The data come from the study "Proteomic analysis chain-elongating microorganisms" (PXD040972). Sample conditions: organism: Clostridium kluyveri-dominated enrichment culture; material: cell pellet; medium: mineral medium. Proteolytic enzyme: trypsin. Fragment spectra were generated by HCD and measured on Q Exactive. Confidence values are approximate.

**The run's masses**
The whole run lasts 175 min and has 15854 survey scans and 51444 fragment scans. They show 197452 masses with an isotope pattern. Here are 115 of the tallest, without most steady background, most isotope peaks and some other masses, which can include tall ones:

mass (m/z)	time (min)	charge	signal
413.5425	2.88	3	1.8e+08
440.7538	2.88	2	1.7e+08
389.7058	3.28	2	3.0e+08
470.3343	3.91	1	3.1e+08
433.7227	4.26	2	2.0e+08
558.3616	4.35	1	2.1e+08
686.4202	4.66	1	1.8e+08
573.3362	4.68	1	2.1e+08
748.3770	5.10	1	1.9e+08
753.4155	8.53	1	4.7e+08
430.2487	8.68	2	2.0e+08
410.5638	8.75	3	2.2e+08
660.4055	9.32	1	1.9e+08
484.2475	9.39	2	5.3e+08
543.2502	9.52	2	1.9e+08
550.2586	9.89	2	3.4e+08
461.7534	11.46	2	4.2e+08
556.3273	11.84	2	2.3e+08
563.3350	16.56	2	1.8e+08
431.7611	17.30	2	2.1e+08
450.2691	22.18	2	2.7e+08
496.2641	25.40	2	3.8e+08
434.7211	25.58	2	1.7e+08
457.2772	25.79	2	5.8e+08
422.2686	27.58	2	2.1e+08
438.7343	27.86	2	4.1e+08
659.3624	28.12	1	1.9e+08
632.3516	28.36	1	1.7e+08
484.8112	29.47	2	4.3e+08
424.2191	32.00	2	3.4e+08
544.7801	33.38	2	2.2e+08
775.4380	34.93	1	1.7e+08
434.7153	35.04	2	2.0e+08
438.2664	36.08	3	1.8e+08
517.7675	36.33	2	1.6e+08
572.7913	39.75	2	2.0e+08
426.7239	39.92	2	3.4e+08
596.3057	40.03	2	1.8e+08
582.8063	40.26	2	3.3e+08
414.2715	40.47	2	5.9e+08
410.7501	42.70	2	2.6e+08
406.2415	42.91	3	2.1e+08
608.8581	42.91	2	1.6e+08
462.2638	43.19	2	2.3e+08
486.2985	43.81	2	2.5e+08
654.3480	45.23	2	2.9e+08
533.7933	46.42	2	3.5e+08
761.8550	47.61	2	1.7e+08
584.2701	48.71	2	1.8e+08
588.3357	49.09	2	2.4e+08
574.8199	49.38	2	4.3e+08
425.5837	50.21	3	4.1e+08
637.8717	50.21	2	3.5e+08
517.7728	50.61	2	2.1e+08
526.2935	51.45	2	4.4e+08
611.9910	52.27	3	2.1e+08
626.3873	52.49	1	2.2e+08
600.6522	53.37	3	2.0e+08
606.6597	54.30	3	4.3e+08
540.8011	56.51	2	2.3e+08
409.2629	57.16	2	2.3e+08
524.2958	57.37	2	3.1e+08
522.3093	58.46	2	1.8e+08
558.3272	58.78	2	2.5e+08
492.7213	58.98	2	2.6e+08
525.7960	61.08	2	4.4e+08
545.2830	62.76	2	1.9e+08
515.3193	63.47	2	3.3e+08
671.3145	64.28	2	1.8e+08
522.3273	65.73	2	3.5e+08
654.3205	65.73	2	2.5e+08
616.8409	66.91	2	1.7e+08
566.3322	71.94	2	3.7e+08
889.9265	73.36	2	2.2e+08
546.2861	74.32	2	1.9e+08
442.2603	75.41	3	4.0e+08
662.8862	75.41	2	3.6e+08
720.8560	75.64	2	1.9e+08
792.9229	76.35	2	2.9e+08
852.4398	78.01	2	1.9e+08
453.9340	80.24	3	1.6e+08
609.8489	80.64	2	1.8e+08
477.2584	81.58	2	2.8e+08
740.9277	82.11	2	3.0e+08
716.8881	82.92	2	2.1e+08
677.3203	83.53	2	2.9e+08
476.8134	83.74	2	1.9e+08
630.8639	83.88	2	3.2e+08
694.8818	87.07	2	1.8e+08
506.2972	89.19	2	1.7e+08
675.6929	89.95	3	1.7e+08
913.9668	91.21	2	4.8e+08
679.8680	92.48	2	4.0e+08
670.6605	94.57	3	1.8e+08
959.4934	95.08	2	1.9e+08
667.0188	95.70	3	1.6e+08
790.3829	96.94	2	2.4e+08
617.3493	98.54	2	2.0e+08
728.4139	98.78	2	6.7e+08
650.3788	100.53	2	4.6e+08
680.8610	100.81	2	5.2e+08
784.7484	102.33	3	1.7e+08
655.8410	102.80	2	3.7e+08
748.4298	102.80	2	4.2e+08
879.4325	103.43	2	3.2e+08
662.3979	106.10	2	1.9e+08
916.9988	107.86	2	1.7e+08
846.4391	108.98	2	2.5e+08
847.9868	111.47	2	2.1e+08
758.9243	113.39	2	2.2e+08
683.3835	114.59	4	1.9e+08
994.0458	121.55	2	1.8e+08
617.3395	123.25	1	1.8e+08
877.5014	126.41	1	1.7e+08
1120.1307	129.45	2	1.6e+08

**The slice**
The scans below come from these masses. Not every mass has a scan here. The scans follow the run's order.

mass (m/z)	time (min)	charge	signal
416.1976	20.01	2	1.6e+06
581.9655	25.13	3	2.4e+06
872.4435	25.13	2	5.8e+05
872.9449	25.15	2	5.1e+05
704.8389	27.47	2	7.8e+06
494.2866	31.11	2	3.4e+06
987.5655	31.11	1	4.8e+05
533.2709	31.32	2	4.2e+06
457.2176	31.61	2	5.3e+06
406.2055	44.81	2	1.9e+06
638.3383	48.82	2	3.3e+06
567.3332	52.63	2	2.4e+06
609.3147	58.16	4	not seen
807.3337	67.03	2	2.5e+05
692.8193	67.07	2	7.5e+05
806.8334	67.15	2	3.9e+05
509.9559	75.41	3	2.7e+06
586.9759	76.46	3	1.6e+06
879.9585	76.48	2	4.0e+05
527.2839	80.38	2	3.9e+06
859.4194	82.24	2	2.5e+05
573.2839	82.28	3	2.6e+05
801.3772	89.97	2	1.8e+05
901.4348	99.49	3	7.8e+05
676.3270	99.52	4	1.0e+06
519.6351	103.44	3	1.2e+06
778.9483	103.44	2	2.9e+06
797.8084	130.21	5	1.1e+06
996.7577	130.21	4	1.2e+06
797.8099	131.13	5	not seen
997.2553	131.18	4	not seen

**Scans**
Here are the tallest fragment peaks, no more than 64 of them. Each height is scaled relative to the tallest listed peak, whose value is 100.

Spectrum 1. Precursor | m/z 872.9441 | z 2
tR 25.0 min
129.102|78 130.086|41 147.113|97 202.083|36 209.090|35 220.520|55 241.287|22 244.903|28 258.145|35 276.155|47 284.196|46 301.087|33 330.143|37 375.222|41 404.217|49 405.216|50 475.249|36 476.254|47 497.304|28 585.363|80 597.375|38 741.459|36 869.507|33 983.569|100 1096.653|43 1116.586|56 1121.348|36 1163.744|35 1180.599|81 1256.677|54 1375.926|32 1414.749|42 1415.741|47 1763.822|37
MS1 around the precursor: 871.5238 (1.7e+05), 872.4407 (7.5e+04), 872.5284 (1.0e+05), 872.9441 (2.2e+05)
Peptide matches:
1. SNQGTC[Carbamidomethyl]INQRPIVEK picked at isotope +1 [99%]
What each peak is: 129.102 [y_1-18] | 130.086 [y_1-17] | 147.113 [y_1] | 202.083 [b_2] | 258.145 [y_2-18] | 276.155 [y_2] | 330.143 [b_3] | 375.222 [y_3] | 585.363 [y_5] | 741.459 [y_6] | 869.507 [y_7] | 983.569 [y_8] | 1096.653 [y_9] | 1256.677 [y_10] | 1414.749 [y_12] | 1415.741 [y_12+i]

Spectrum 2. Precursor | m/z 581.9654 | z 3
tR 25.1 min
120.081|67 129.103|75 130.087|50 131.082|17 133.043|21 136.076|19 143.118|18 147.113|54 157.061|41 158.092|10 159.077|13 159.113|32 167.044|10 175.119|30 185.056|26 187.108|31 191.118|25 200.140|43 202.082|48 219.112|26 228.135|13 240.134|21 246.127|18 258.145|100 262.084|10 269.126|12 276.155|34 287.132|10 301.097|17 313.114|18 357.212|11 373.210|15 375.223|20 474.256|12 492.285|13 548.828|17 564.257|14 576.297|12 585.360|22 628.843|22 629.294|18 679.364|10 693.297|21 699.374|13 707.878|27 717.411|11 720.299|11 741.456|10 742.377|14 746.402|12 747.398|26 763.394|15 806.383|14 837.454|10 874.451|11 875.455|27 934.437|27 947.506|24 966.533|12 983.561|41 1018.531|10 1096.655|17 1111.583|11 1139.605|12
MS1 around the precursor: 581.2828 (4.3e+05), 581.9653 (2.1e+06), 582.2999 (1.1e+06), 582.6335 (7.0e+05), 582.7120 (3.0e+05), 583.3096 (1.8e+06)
Peptide matches:
1. SNQGTC[Carbamidomethyl]INQRPIVEK [99%]
What each peak is: 129.103 [y_1-18] | 130.087 [y_1-17] | 131.082 [int GT-28] | 133.043 [imm(C(cam))] | 147.113 [y_1] | 159.077 [int GT] | 185.056 [b_2-17] | 200.140 [int IN-28] | 202.082 [b_2] | 228.135 [int IN] | 258.145 [y_2-18] | 262.084 [int TC[Carbamidomethyl]] | 269.126 [int QGT-18] | 276.155 [y_2] | 287.132 [int QGT] | 313.114 [b_3-17] | 357.212 [y_3-18] | 375.223 [y_3] | 492.285 [y_8^2] | 548.828 [y_9^2] | 585.360 [y_5] | 628.843 [y_10^2] | 679.364 [y_11^2] | 707.878 [y_12^2] | 741.456 [y_6] | 763.394 [y_13-17^2] | 966.533 [y_8-17] | 983.561 [y_8] | 1096.655 [y_9]

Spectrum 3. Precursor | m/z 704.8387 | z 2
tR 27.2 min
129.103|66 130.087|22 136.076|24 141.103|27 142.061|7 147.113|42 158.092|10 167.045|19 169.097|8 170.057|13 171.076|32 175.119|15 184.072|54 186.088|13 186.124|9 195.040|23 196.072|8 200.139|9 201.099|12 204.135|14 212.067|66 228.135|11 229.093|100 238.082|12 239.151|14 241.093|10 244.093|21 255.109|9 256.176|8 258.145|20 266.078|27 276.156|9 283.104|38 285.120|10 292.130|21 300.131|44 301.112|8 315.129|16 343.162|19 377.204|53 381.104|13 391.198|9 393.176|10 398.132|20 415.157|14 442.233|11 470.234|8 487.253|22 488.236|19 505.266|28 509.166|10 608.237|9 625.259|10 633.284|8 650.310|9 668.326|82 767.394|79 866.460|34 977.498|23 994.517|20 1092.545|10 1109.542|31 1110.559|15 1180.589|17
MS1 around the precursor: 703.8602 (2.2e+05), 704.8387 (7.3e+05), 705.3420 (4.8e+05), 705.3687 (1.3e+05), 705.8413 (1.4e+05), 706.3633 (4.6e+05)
Peptide matches:
1. NNADQVVYQTEK [99%]
What each peak is: 129.103 [y_1-18] | 130.087 [y_1-17] | 136.076 [imm(Y)] | 147.113 [y_1] | 158.092 [int NA-28] | 186.088 [int NA] | 200.139 [int QV-28] | 201.099 [a_2] | 212.067 [b_2-17] | 228.135 [int QV] | 229.093 [b_2] | 244.093 [int DQ] | 258.145 [y_2-18] | 276.156 [y_2] | 283.104 [b_3-17] | 292.130 [int YQ] | 300.131 [b_3] | 315.129 [int ADQ] | 343.162 [int DQV] | 377.204 [y_3] | 391.198 [int VYQ] | 393.176 [int YQT] | 398.132 [b_4-17] | 415.157 [b_4] | 442.233 [int DQVV] | 487.253 [y_4-18] | 488.236 [y_4-17] | 505.266 [y_4] | 625.259 [b_6-17] | 650.310 [y_5-18] | 668.326 [y_5] | 767.394 [y_6] | 866.460 [y_7] | 977.498 [y_8-17] | 994.517 [y_8] | 1109.542 [y_9] | 1180.589 [y_10]

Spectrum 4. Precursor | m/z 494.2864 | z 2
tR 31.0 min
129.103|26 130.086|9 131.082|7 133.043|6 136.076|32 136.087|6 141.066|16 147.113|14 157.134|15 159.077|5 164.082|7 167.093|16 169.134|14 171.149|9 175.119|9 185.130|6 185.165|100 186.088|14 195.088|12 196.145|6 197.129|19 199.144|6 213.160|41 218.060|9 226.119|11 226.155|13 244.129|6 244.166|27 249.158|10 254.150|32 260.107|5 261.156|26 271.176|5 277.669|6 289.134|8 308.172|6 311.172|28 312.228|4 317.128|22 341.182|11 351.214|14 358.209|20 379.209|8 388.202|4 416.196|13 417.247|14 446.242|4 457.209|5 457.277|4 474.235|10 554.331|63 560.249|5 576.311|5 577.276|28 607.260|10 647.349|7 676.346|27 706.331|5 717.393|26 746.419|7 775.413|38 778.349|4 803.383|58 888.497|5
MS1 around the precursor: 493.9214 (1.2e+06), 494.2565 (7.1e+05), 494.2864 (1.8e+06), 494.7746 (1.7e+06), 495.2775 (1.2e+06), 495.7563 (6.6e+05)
Peptide matches:
1. VIVVC[Carbamidomethyl]GVNK [99%]
What each peak is: 129.103 [y_1-18] | 130.086 [y_1-17] | 133.043 [imm(C(cam))] | 147.113 [y_1] | 185.165 [a_2] | 213.160 [b_2] | 244.129 [y_2-17] | 261.156 [y_2] | 312.228 [b_3] | 317.128 [int VC[Carbamidomethyl]G] | 416.196 [int VVC[Carbamidomethyl]G] | 417.247 [y_4] | 560.249 [y_5-17] | 577.276 [y_5] | 676.346 [y_6] | 775.413 [y_7] | 888.497 [y_8]

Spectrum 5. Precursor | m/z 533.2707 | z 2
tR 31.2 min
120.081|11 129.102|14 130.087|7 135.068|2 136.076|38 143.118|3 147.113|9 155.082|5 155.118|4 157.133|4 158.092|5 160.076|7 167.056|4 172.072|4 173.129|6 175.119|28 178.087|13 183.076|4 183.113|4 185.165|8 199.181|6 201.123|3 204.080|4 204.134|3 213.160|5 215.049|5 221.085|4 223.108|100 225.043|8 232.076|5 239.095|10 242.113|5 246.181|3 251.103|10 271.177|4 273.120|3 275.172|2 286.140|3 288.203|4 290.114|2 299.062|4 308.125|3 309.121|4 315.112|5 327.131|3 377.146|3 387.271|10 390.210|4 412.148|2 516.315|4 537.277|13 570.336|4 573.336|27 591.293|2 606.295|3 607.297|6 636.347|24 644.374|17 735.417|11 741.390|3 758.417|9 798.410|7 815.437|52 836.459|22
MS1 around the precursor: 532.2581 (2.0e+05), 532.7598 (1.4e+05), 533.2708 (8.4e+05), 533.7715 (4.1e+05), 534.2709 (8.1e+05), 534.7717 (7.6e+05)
Peptide matches:
1. SYGNAGEVIR [99%]
What each peak is: 136.076 [imm(Y)] | 158.092 [y_1-17] | 172.072 [int GN] | 175.119 [y_1] | 185.165 [int VI-28] | 213.160 [int VI] | 223.108 [a_2] | 251.103 [b_2] | 271.177 [y_2-17] | 286.140 [int GEV] | 288.203 [y_2] | 290.114 [b_3-18] | 308.125 [b_3] | 387.271 [y_3] | 516.315 [y_4] | 573.336 [y_5] | 644.374 [y_6] | 741.390 [y_7-17] | 758.417 [y_7] | 798.410 [y_8-17] | 815.437 [y_8]

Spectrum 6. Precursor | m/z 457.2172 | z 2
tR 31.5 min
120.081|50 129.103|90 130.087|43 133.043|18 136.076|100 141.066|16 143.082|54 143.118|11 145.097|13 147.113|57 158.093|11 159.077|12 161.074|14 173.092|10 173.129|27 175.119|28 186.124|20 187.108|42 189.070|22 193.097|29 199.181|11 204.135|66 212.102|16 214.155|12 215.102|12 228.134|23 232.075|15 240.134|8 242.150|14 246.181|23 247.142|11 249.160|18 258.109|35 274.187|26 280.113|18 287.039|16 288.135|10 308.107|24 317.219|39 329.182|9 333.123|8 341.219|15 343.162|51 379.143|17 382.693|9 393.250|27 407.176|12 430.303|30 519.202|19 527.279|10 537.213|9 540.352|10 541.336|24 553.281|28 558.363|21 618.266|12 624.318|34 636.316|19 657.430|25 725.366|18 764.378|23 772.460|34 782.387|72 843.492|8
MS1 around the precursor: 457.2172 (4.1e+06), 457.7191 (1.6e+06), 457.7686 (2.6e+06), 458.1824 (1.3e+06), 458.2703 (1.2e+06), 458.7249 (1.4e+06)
Peptide matches:
1. MGTAC[Carbamidomethyl]FVK [99%]
What each peak is: 120.081 [imm(F)] | 129.103 [y_1-18] | 130.087 [y_1-17] | 133.043 [imm(C(cam))] | 147.113 [y_1] | 161.074 [a_2] | 189.070 [b_2] | 246.181 [y_2] | 333.123 [int TAC[Carbamidomethyl]] | 379.143 [int AC[Carbamidomethyl]F] | 382.693 [y_7-18^2] | 393.250 [y_3] | 407.176 [int C[Carbamidomethyl]FV] | 553.281 [y_4] | 624.318 [y_5] | 725.366 [y_6] | 764.378 [y_7-18] | 782.387 [y_7]

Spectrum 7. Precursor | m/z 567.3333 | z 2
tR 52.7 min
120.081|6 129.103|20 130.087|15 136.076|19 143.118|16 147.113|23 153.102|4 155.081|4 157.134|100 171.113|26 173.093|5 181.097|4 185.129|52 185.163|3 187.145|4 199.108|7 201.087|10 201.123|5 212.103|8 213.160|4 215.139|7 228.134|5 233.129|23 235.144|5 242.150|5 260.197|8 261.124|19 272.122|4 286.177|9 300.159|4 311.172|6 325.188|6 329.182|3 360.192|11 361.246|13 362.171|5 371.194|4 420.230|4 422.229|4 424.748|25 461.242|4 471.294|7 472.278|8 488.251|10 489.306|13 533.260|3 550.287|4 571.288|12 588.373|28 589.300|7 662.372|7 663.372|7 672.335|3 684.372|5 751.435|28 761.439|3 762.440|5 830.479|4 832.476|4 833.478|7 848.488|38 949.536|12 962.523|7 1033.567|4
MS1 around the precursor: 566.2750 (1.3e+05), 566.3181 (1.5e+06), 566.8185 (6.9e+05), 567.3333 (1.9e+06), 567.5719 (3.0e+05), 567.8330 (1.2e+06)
Peptide matches: no confident match

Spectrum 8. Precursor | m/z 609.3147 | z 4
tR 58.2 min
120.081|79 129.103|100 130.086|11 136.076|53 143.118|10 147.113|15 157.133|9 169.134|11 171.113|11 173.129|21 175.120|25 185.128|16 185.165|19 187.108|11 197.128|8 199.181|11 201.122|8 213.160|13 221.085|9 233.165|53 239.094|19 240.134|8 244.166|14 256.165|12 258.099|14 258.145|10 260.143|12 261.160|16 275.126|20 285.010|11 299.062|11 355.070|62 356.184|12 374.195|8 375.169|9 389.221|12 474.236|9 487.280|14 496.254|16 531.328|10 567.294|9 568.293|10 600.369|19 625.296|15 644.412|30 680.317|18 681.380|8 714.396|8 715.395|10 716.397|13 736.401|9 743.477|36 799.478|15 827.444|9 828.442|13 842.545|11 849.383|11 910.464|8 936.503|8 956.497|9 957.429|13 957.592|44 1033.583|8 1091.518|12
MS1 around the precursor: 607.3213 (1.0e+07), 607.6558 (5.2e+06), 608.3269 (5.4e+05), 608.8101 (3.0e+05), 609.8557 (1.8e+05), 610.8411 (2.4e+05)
Peptide matches:
1. HHVLIVGDNDKIEISHESFSR picked at isotope +2 [90%]
What each peak is: 120.081 [imm(F)] | 175.120 [y_1] | 275.126 [b_2] | 356.184 [b_3-18] | 374.195 [b_3] | 487.280 [b_4] | 496.254 [y_4] | 600.369 [b_5] | 625.296 [y_5] | 827.444 [b_15-17^2] | 849.383 [y_7] | 1091.518 [y_9]

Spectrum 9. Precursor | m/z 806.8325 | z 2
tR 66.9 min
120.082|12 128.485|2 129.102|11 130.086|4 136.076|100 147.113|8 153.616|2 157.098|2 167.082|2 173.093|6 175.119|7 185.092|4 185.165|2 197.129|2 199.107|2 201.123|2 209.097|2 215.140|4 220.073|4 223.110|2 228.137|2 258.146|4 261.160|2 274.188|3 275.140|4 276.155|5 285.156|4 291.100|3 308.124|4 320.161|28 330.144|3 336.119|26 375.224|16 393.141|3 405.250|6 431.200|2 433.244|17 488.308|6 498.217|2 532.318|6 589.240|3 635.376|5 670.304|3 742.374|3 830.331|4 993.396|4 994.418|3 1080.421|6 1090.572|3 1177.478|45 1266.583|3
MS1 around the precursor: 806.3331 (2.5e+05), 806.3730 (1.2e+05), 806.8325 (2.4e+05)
Peptide matches:
1. DGYVPSYC[Carbamidomethyl]TAC[Carbamidomethyl]YR picked at isotope +1 [99%]
What each peak is: 136.076 [imm(Y)] | 157.098 [int PS-28] | 167.082 [int PS-18] | 173.093 [int TA] | 175.119 [y_1] | 185.092 [int PS] | 197.129 [int VP] | 308.124 [a_3] | 320.161 [int GYV] | 336.119 [b_3] | 498.217 [y_3] | 589.240 [y_9^2] | 670.304 [y_5] | 830.331 [y_6] | 993.396 [y_7] | 1080.421 [y_8] | 1177.478 [y_9]

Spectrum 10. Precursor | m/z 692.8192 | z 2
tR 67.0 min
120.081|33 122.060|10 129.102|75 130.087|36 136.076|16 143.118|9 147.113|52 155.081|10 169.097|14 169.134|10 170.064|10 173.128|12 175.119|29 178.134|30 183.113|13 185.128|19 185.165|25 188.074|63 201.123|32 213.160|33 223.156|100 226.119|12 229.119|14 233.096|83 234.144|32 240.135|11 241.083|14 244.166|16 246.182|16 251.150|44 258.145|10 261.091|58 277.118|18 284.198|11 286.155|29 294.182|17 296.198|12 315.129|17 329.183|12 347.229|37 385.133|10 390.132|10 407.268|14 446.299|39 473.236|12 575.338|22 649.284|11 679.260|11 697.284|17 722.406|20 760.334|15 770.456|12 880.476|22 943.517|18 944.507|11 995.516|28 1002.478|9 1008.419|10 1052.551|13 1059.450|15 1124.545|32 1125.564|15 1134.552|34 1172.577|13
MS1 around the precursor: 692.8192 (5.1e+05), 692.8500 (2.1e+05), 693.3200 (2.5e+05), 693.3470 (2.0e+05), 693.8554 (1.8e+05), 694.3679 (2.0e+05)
Peptide matches:
1. MEEDGTFEVLSK [99%]
What each peak is: 120.081 [imm(F)] | 129.102 [y_1-18] | 130.087 [y_1-17] | 147.113 [y_1] | 233.096 [a_2] | 234.144 [y_2] | 261.091 [b_2] | 347.229 [y_3] | 390.132 [b_3] | 446.299 [y_4] | 575.338 [y_5] | 722.406 [y_6] | 880.476 [y_8] | 1124.545 [y_10]

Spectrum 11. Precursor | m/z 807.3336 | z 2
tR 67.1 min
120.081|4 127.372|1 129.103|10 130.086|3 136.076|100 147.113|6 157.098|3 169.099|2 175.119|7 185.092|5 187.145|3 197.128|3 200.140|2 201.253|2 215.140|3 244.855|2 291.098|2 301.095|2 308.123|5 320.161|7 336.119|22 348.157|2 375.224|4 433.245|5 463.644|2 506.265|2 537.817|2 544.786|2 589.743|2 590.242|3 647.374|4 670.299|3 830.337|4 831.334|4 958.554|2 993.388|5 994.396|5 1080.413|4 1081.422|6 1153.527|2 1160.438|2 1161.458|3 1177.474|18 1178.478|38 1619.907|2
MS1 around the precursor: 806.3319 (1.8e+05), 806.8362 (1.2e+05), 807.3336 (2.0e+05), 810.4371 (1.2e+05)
Peptide matches:
1. DGYVPSYC[Carbamidomethyl]TAC[Carbamidomethyl]YR picked at isotope +2 [99%]
What each peak is: 136.076 [imm(Y)] | 157.098 [int PS-28] | 175.119 [y_1] | 185.092 [int PS] | 197.128 [int VP] | 308.123 [a_3] | 320.161 [int GYV] | 336.119 [b_3] | 348.157 [int PSY] | 670.299 [y_5] | 830.337 [y_6] | 831.334 [y_6+i] | 993.388 [y_7] | 994.396 [y_7+i] | 1080.413 [y_8] | 1081.422 [y_8+i] | 1160.438 [y_9-17] | 1177.474 [y_9] | 1178.478 [y_9+i]

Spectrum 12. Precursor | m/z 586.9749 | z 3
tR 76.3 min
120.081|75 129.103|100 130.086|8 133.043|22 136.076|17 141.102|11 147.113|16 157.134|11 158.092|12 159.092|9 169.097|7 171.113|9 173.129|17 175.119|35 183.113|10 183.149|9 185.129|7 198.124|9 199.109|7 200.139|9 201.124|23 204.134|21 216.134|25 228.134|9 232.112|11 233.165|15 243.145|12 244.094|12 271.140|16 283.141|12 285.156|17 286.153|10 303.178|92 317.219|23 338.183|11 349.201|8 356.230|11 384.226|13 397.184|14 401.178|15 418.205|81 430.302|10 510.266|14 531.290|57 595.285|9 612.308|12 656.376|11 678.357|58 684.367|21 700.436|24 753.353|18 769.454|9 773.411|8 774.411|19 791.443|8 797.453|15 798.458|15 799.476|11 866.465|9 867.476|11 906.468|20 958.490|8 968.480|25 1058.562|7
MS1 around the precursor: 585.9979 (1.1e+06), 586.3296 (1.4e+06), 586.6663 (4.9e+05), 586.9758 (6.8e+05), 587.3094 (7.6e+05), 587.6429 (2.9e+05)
Peptide matches:
1. SKPANNLQDIFLN[Deamidated]GAR [98%]
What each peak is: 120.081 [imm(F)] | 141.102 [int PA-28] | 158.092 [y_1-17] | 169.097 [int PA] | 175.119 [y_1] | 198.124 [b_2-18] | 199.109 [b_2-17] | 200.139 [int NL-28] | 216.134 [b_2] | 228.134 [int NL] | 244.094 [int QD] | 283.141 [int PAN] | 286.153 [y_3-17] | 303.178 [y_3] | 356.230 [a_4] | 384.226 [b_4] | 397.184 [int PANN] | 401.178 [y_4-17] | 418.205 [y_4] | 510.266 [int PANNL] | 531.290 [y_5] | 595.285 [b_6-17] | 612.308 [b_6] | 678.357 [y_6] | 774.411 [y_7-17] | 791.443 [y_7] | 906.468 [y_8] | 968.480 [b_9]

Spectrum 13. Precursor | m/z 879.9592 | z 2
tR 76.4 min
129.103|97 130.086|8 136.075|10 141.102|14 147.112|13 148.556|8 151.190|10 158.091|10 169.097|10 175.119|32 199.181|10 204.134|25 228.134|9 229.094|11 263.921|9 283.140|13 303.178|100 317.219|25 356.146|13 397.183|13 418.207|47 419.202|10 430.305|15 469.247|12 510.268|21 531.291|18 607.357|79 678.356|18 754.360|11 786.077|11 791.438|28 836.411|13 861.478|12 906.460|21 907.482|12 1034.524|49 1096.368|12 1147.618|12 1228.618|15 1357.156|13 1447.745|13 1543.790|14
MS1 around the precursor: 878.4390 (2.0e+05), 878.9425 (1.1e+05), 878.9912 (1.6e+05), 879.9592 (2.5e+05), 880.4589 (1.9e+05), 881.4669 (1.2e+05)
Same neutral mass as scan 12, in a different charge state and at about the same time. The peaks in common include scan 12's y_1, y_3, y_4, y_5, y_6, y_7 and y_8.
Peptide matches:
1. SKPANNLQDIFLN[Deamidated]GAR [98%]
What each peak is: 141.102 [int PA-28] | 158.091 [y_1-17] | 169.097 [int PA] | 175.119 [y_1] | 228.134 [int NL] | 229.094 [int NN] | 283.140 [int PAN] | 303.178 [y_3] | 397.183 [int PANN] | 418.207 [y_4] | 510.268 [int PANNL] | 531.291 [y_5] | 678.356 [y_6] | 791.438 [y_7] | 836.411 [b_8-17] | 906.460 [y_8] | 1034.524 [y_9] | 1147.618 [y_10] | 1228.618 [b_11] | 1543.790 [y_14]

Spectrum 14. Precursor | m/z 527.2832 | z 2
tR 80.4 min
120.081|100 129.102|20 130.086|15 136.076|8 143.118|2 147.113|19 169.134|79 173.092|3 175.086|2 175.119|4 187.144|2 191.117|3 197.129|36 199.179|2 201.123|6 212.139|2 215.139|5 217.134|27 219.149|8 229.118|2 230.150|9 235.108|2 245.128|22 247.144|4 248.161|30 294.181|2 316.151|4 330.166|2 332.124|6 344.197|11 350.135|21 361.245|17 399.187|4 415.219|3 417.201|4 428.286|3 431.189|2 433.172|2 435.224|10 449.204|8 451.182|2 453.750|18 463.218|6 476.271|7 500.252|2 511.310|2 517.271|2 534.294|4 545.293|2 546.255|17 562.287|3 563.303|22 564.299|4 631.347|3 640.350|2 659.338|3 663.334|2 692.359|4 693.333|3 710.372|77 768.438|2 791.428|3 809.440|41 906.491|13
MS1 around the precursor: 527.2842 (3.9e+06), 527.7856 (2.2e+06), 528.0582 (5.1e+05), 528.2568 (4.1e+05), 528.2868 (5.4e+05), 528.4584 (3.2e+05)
Peptide matches:
1. FPVFSDITK [99%]
What each peak is: 120.081 [imm(F)] | 129.102 [y_1-18] | 130.086 [y_1-17] | 147.113 [y_1] | 169.134 [int PV-28] | 187.144 [int IT-28] | 197.129 [int PV] | 201.123 [int DI-28] | 215.139 [int IT] | 217.134 [a_2] | 219.149 [int VF-28] | 229.118 [int DI] | 230.150 [y_2-18] | 235.108 [int FS] | 245.128 [b_2] | 247.144 [int VF] | 248.161 [y_2] | 316.151 [int SDI] | 330.166 [int DIT] | 332.124 [int FSD-18] | 344.197 [b_3] | 350.135 [int FSD] | 361.245 [y_3] | 417.201 [int SDIT] | 449.204 [int VFSD] | 453.750 [y_8^2] | 463.218 [int FSDI] | 476.271 [y_4] | 545.293 [y_5-18] | 546.255 [int PVFSD] | 563.303 [y_5] | 659.338 [int PVFSDI] | 692.359 [y_6-18] | 710.372 [y_6] | 791.428 [y_7-18] | 809.440 [y_7] | 906.491 [y_8]

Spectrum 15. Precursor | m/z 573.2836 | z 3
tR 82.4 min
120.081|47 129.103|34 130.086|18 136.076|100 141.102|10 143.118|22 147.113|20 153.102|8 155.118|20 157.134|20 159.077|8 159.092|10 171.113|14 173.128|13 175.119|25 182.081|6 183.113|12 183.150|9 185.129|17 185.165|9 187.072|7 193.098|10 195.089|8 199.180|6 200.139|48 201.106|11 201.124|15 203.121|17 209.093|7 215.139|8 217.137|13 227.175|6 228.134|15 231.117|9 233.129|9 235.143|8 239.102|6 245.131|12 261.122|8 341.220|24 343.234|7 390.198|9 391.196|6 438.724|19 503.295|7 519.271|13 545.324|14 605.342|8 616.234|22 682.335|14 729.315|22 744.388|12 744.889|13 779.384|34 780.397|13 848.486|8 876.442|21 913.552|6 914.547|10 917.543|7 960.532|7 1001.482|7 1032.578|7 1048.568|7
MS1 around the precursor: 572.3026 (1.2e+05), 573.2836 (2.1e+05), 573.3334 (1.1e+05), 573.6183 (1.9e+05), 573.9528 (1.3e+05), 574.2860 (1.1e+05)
Peptide matches:
1. HGYEEILPPYMVNR [99%]
What each peak is: 136.076 [imm(Y)] | 175.119 [y_1] | 195.089 [b_2] | 390.198 [y_6^2] | 438.724 [y_7^2] | 519.271 [y_4] | 616.234 [b_5] | 682.335 [y_5] | 729.315 [b_6] | 779.384 [y_6] | 876.442 [y_7]

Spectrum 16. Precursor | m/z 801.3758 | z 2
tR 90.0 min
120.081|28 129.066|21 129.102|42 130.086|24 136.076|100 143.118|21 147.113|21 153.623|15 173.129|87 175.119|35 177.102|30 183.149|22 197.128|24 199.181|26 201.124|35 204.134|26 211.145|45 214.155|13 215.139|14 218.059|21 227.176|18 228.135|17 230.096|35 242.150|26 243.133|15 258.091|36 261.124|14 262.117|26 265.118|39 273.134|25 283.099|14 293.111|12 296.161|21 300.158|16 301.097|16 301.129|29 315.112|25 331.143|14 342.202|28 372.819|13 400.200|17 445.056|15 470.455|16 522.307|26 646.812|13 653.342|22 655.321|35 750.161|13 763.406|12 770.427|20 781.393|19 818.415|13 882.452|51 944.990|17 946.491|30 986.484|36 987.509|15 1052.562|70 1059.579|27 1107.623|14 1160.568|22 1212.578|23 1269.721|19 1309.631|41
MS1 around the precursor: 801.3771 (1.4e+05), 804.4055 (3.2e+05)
Peptide matches:
1. YEPC[Carbamidomethyl]GLTQMYALR [99%]
What each peak is: 136.076 [imm(Y)] | 175.119 [y_1] | 265.118 [a_2] | 293.111 [b_2] | 315.112 [int PC[Carbamidomethyl]G] | 331.143 [int C[Carbamidomethyl]GL] | 522.307 [y_4] | 646.812 [y_11-17^2] | 653.342 [y_5] | 655.321 [y_11^2] | 781.393 [y_6] | 882.452 [y_7] | 1052.562 [y_9] | 1212.578 [y_10] | 1309.631 [y_11]

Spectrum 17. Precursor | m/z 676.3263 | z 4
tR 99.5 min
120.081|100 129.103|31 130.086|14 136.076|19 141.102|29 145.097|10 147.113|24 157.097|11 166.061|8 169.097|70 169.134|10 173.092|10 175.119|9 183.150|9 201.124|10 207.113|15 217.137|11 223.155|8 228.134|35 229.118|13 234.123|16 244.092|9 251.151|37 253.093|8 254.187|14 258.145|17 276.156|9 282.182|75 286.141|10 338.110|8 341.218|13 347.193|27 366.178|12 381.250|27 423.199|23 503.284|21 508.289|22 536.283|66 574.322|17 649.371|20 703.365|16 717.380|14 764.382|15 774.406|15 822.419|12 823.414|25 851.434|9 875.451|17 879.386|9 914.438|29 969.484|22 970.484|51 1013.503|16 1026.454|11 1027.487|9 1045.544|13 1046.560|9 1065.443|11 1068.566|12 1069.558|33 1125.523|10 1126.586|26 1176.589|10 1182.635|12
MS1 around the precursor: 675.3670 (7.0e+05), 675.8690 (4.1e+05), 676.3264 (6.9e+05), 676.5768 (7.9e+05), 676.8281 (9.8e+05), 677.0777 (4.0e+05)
Peptide matches:
1. LHDGLIDSFNNYHMGITAENIAEK [99%]
What each peak is: 120.081 [imm(F)] | 129.103 [y_1-18] | 130.086 [y_1-17] | 136.076 [imm(Y)] | 145.097 [int TA-28] | 147.113 [y_1] | 173.092 [int TA] | 201.124 [int ID-28] | 223.155 [a_2] | 228.134 [int NI] | 229.118 [int ID] | 244.092 [int EN] | 251.151 [b_2] | 253.093 [int HD] | 258.145 [y_2-18] | 276.156 [y_2] | 286.141 [int DGL] | 347.193 [y_3] | 366.178 [b_3] | 423.199 [b_4] | 508.289 [a_5] | 536.283 [b_5] | 574.322 [y_5] | 649.371 [b_6] | 703.365 [y_6] | 774.406 [y_7] | 851.434 [b_8] | 875.451 [y_8] | 914.438 [b_16^2] | 1027.487 [y_18^2] | 1045.544 [y_10] | 1176.589 [y_11]

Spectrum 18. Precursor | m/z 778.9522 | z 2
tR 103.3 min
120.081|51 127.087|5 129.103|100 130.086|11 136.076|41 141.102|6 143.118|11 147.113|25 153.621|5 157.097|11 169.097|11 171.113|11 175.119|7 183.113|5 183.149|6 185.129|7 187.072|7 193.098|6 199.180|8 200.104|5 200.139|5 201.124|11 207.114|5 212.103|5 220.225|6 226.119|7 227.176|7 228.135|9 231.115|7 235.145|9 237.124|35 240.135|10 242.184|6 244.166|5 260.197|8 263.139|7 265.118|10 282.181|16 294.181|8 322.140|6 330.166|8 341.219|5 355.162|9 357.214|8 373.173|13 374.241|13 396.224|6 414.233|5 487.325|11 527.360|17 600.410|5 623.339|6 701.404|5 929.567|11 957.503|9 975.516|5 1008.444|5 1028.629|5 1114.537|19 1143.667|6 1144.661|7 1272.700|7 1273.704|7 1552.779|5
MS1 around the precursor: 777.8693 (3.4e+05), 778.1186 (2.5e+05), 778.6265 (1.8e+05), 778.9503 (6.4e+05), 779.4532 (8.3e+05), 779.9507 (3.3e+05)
Peptide matches:
1. GVKEDVSELILNIK [99%]
What each peak is: 129.103 [a_2] | 130.086 [y_1-17] | 147.113 [y_1] | 157.097 [b_2] | 260.197 [y_2] | 330.166 [int SEL] | 341.219 [int ILN] | 355.162 [int KED-18] | 357.214 [y_3-17] | 373.173 [int KED] | 374.241 [y_3] | 396.224 [b_4-18] | 414.233 [b_4] | 487.325 [y_4] | 600.410 [y_5] | 929.567 [y_8] | 957.503 [b_9] | 1028.629 [y_9] | 1143.667 [y_10] | 1144.661 [y_10+i] | 1272.700 [y_11] | 1273.704 [y_11+i]

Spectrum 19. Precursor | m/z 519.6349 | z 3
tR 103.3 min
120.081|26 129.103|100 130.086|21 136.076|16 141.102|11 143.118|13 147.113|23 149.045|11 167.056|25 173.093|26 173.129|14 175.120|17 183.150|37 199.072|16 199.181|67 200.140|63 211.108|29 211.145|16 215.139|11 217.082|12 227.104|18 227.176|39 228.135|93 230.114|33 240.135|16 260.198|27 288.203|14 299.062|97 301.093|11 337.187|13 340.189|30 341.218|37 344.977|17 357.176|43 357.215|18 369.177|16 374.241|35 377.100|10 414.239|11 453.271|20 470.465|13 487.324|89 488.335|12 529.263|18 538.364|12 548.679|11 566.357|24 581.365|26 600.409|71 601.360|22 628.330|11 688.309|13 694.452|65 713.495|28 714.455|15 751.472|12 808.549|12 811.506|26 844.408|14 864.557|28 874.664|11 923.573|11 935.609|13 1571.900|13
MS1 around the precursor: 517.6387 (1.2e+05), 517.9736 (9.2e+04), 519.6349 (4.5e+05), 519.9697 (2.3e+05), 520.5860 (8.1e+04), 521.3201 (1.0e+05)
The same neutral mass as scan 18, in a different charge state and at about the same time. Shared peaks include scan 18's b_4, y_1, y_2, y_3, y_4 and y_5.
Peptide matches:
1. GVKEDVSELILNIK [99%]
What each peak is: 129.103 [a_2] | 130.086 [y_1-17] | 147.113 [y_1] | 260.198 [y_2] | 341.218 [int ILN] | 357.215 [y_3-17] | 374.241 [y_3] | 414.239 [b_4] | 487.324 [y_4] | 529.263 [b_5] | 600.409 [y_5] | 628.330 [b_6] | 713.495 [y_6] | 844.408 [b_8]

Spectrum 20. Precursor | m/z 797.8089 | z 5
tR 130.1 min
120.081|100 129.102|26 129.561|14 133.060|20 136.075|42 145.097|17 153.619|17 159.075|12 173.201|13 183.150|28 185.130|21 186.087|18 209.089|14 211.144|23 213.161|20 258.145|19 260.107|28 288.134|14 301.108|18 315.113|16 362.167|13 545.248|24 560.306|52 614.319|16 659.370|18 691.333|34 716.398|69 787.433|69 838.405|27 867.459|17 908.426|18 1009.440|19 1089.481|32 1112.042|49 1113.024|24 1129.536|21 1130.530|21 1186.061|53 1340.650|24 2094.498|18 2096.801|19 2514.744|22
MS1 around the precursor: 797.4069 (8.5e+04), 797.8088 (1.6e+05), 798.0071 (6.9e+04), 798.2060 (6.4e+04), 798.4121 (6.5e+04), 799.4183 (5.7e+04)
Peptide matches:
1. KHYETTAEEILEDLQHVDAFVAGVGTAGTLAGVGENLK picked at isotope +2 [60%]
What each peak is: 120.081 [imm(F)] | 129.102 [y_1-18] | 136.075 [imm(Y)] | 258.145 [int VGT] | 545.248 [b_9^2] | 560.306 [y_5] | 659.370 [y_6] | 716.398 [y_7] | 787.433 [y_8] | 1089.481 [b_9] | 1112.042 [b_19^2]

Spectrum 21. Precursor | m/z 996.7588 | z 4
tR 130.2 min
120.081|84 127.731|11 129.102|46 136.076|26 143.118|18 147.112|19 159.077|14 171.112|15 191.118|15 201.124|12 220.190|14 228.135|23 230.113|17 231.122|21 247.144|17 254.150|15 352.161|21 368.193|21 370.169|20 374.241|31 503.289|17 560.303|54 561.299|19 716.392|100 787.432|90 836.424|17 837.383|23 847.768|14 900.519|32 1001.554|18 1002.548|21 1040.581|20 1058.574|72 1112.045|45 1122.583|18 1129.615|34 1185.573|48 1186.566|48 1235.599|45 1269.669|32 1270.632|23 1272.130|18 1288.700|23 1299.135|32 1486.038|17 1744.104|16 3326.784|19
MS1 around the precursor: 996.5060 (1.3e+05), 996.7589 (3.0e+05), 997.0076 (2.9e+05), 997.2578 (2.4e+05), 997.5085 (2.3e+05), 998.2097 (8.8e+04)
Peptide matches:
1. KHYETTAEEILEDLQHVDAFVAGVGTAGTLAGVGENLK picked at isotope +1 [90%]
What each peak is: 120.081 [imm(F)] | 129.102 [y_1-18] | 136.076 [imm(Y)] | 143.118 [int VA-28] | 147.112 [y_1] | 159.077 [int GT] | 171.112 [int VA] | 228.135 [int NL] | 230.113 [int GTA] | 247.144 [int FV] | 352.161 [int HVD] | 374.241 [y_3] | 503.289 [y_4] | 560.303 [y_5] | 716.392 [y_7] | 787.432 [y_8] | 900.519 [y_9] | 1001.554 [y_10] | 1040.581 [y_11-18] | 1058.574 [y_11] | 1112.045 [b_19^2] | 1129.615 [y_12] | 1185.573 [b_20^2] | 1269.669 [y_14-18] | 1270.632 [b_22^2] | 1299.135 [b_23^2]

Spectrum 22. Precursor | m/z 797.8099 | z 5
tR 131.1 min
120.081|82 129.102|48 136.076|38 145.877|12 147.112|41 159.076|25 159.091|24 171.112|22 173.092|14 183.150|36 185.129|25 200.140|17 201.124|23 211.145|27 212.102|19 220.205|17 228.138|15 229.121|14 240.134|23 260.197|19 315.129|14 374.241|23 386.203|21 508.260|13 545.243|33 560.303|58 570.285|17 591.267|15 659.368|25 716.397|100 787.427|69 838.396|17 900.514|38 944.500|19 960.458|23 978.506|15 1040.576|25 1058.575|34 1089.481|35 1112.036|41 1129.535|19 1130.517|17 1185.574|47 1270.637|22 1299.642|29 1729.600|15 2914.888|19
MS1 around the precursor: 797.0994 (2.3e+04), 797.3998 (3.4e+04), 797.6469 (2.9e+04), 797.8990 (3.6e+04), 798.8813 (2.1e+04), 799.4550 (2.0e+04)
Peptide matches:
1. KHYETTAEEILEDLQHVDAFVAGVGTAGTLAGVGENLK picked at isotope +2 [90%]
What each peak is: 120.081 [imm(F)] | 129.102 [y_1-18] | 136.076 [imm(Y)] | 147.112 [y_1] | 159.076 [int GT] | 171.112 [int VA] | 173.092 [int TA] | 185.129 [int LA] | 260.197 [y_2] | 374.241 [y_3] | 545.243 [b_9^2] | 560.303 [y_5] | 659.368 [y_6] | 716.397 [y_7] | 787.427 [y_8] | 900.514 [y_9] | 960.458 [b_8] | 1040.576 [y_11-18] | 1058.575 [y_11] | 1089.481 [b_9] | 1112.036 [b_19^2] | 1185.574 [b_20^2] | 1270.637 [b_22^2]

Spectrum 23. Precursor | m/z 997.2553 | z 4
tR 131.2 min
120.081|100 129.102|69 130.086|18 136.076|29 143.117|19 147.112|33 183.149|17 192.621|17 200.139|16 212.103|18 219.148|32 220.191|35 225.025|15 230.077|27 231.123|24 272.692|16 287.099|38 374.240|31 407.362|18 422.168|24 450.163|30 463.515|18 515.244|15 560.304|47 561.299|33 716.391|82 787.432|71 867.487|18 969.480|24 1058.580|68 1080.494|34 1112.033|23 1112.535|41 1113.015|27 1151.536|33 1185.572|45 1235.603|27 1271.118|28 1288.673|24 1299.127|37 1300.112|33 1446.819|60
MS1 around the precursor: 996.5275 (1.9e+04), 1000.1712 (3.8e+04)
Peptide matches:
1. KHYETTAEEILEDLQHVDAFVAGVGTAGTLAGVGENLK picked at isotope +3 [85%]
What each peak is: 120.081 [imm(F)] | 129.102 [y_1-18] | 130.086 [y_1-17] | 136.076 [imm(Y)] | 147.112 [y_1] | 374.240 [y_3] | 560.304 [y_5] | 716.391 [y_7] | 787.432 [y_8] | 969.480 [b_16^2] | 1058.580 [y_11] | 1112.033 [b_19^2] | 1112.535 [b_19^2+i] | 1185.572 [b_20^2] | 1299.127 [b_23^2]

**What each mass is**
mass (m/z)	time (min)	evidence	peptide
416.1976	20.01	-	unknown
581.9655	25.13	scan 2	SNQGTC[Carbamidomethyl]INQRPIVEK
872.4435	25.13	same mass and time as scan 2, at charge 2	SNQGTC[Carbamidomethyl]INQRPIVEK
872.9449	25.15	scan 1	SNQGTC[Carbamidomethyl]INQRPIVEK picked at isotope +1
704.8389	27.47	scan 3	NNADQVVYQTEK
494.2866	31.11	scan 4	VIVVC[Carbamidomethyl]GVNK
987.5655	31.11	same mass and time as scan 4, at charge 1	VIVVC[Carbamidomethyl]GVNK
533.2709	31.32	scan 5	SYGNAGEVIR
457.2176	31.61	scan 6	MGTAC[Carbamidomethyl]FVK
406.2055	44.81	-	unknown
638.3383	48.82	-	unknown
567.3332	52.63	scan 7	unknown
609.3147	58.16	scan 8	HHVLIVGDNDKIEISHESFSR picked at isotope +2
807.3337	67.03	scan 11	DGYVPSYC[Carbamidomethyl]TAC[Carbamidomethyl]YR picked at isotope +2
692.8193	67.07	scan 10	MEEDGTFEVLSK
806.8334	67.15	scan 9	DGYVPSYC[Carbamidomethyl]TAC[Carbamidomethyl]YR picked at isotope +1
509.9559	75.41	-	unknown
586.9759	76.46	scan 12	SKPANNLQDIFLN[Deamidated]GAR
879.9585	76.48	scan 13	SKPANNLQDIFLN[Deamidated]GAR
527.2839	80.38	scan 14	FPVFSDITK
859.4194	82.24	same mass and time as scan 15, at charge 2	HGYEEILPPYMVNR
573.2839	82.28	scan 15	HGYEEILPPYMVNR
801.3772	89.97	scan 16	YEPC[Carbamidomethyl]GLTQMYALR
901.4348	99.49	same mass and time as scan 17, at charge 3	LHDGLIDSFNNYHMGITAENIAEK
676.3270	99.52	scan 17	LHDGLIDSFNNYHMGITAENIAEK
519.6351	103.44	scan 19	GVKEDVSELILNIK
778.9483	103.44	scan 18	GVKEDVSELILNIK
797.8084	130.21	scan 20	KHYETTAEEILEDLQHVDAFVAGVGTAGTLAGVGENLK picked at isotope +2 (uncertain)
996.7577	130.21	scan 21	KHYETTAEEILEDLQHVDAFVAGVGTAGTLAGVGENLK picked at isotope +1
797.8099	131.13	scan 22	KHYETTAEEILEDLQHVDAFVAGVGTAGTLAGVGENLK picked at isotope +2
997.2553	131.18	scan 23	KHYETTAEEILEDLQHVDAFVAGVGTAGTLAGVGENLK picked at isotope +3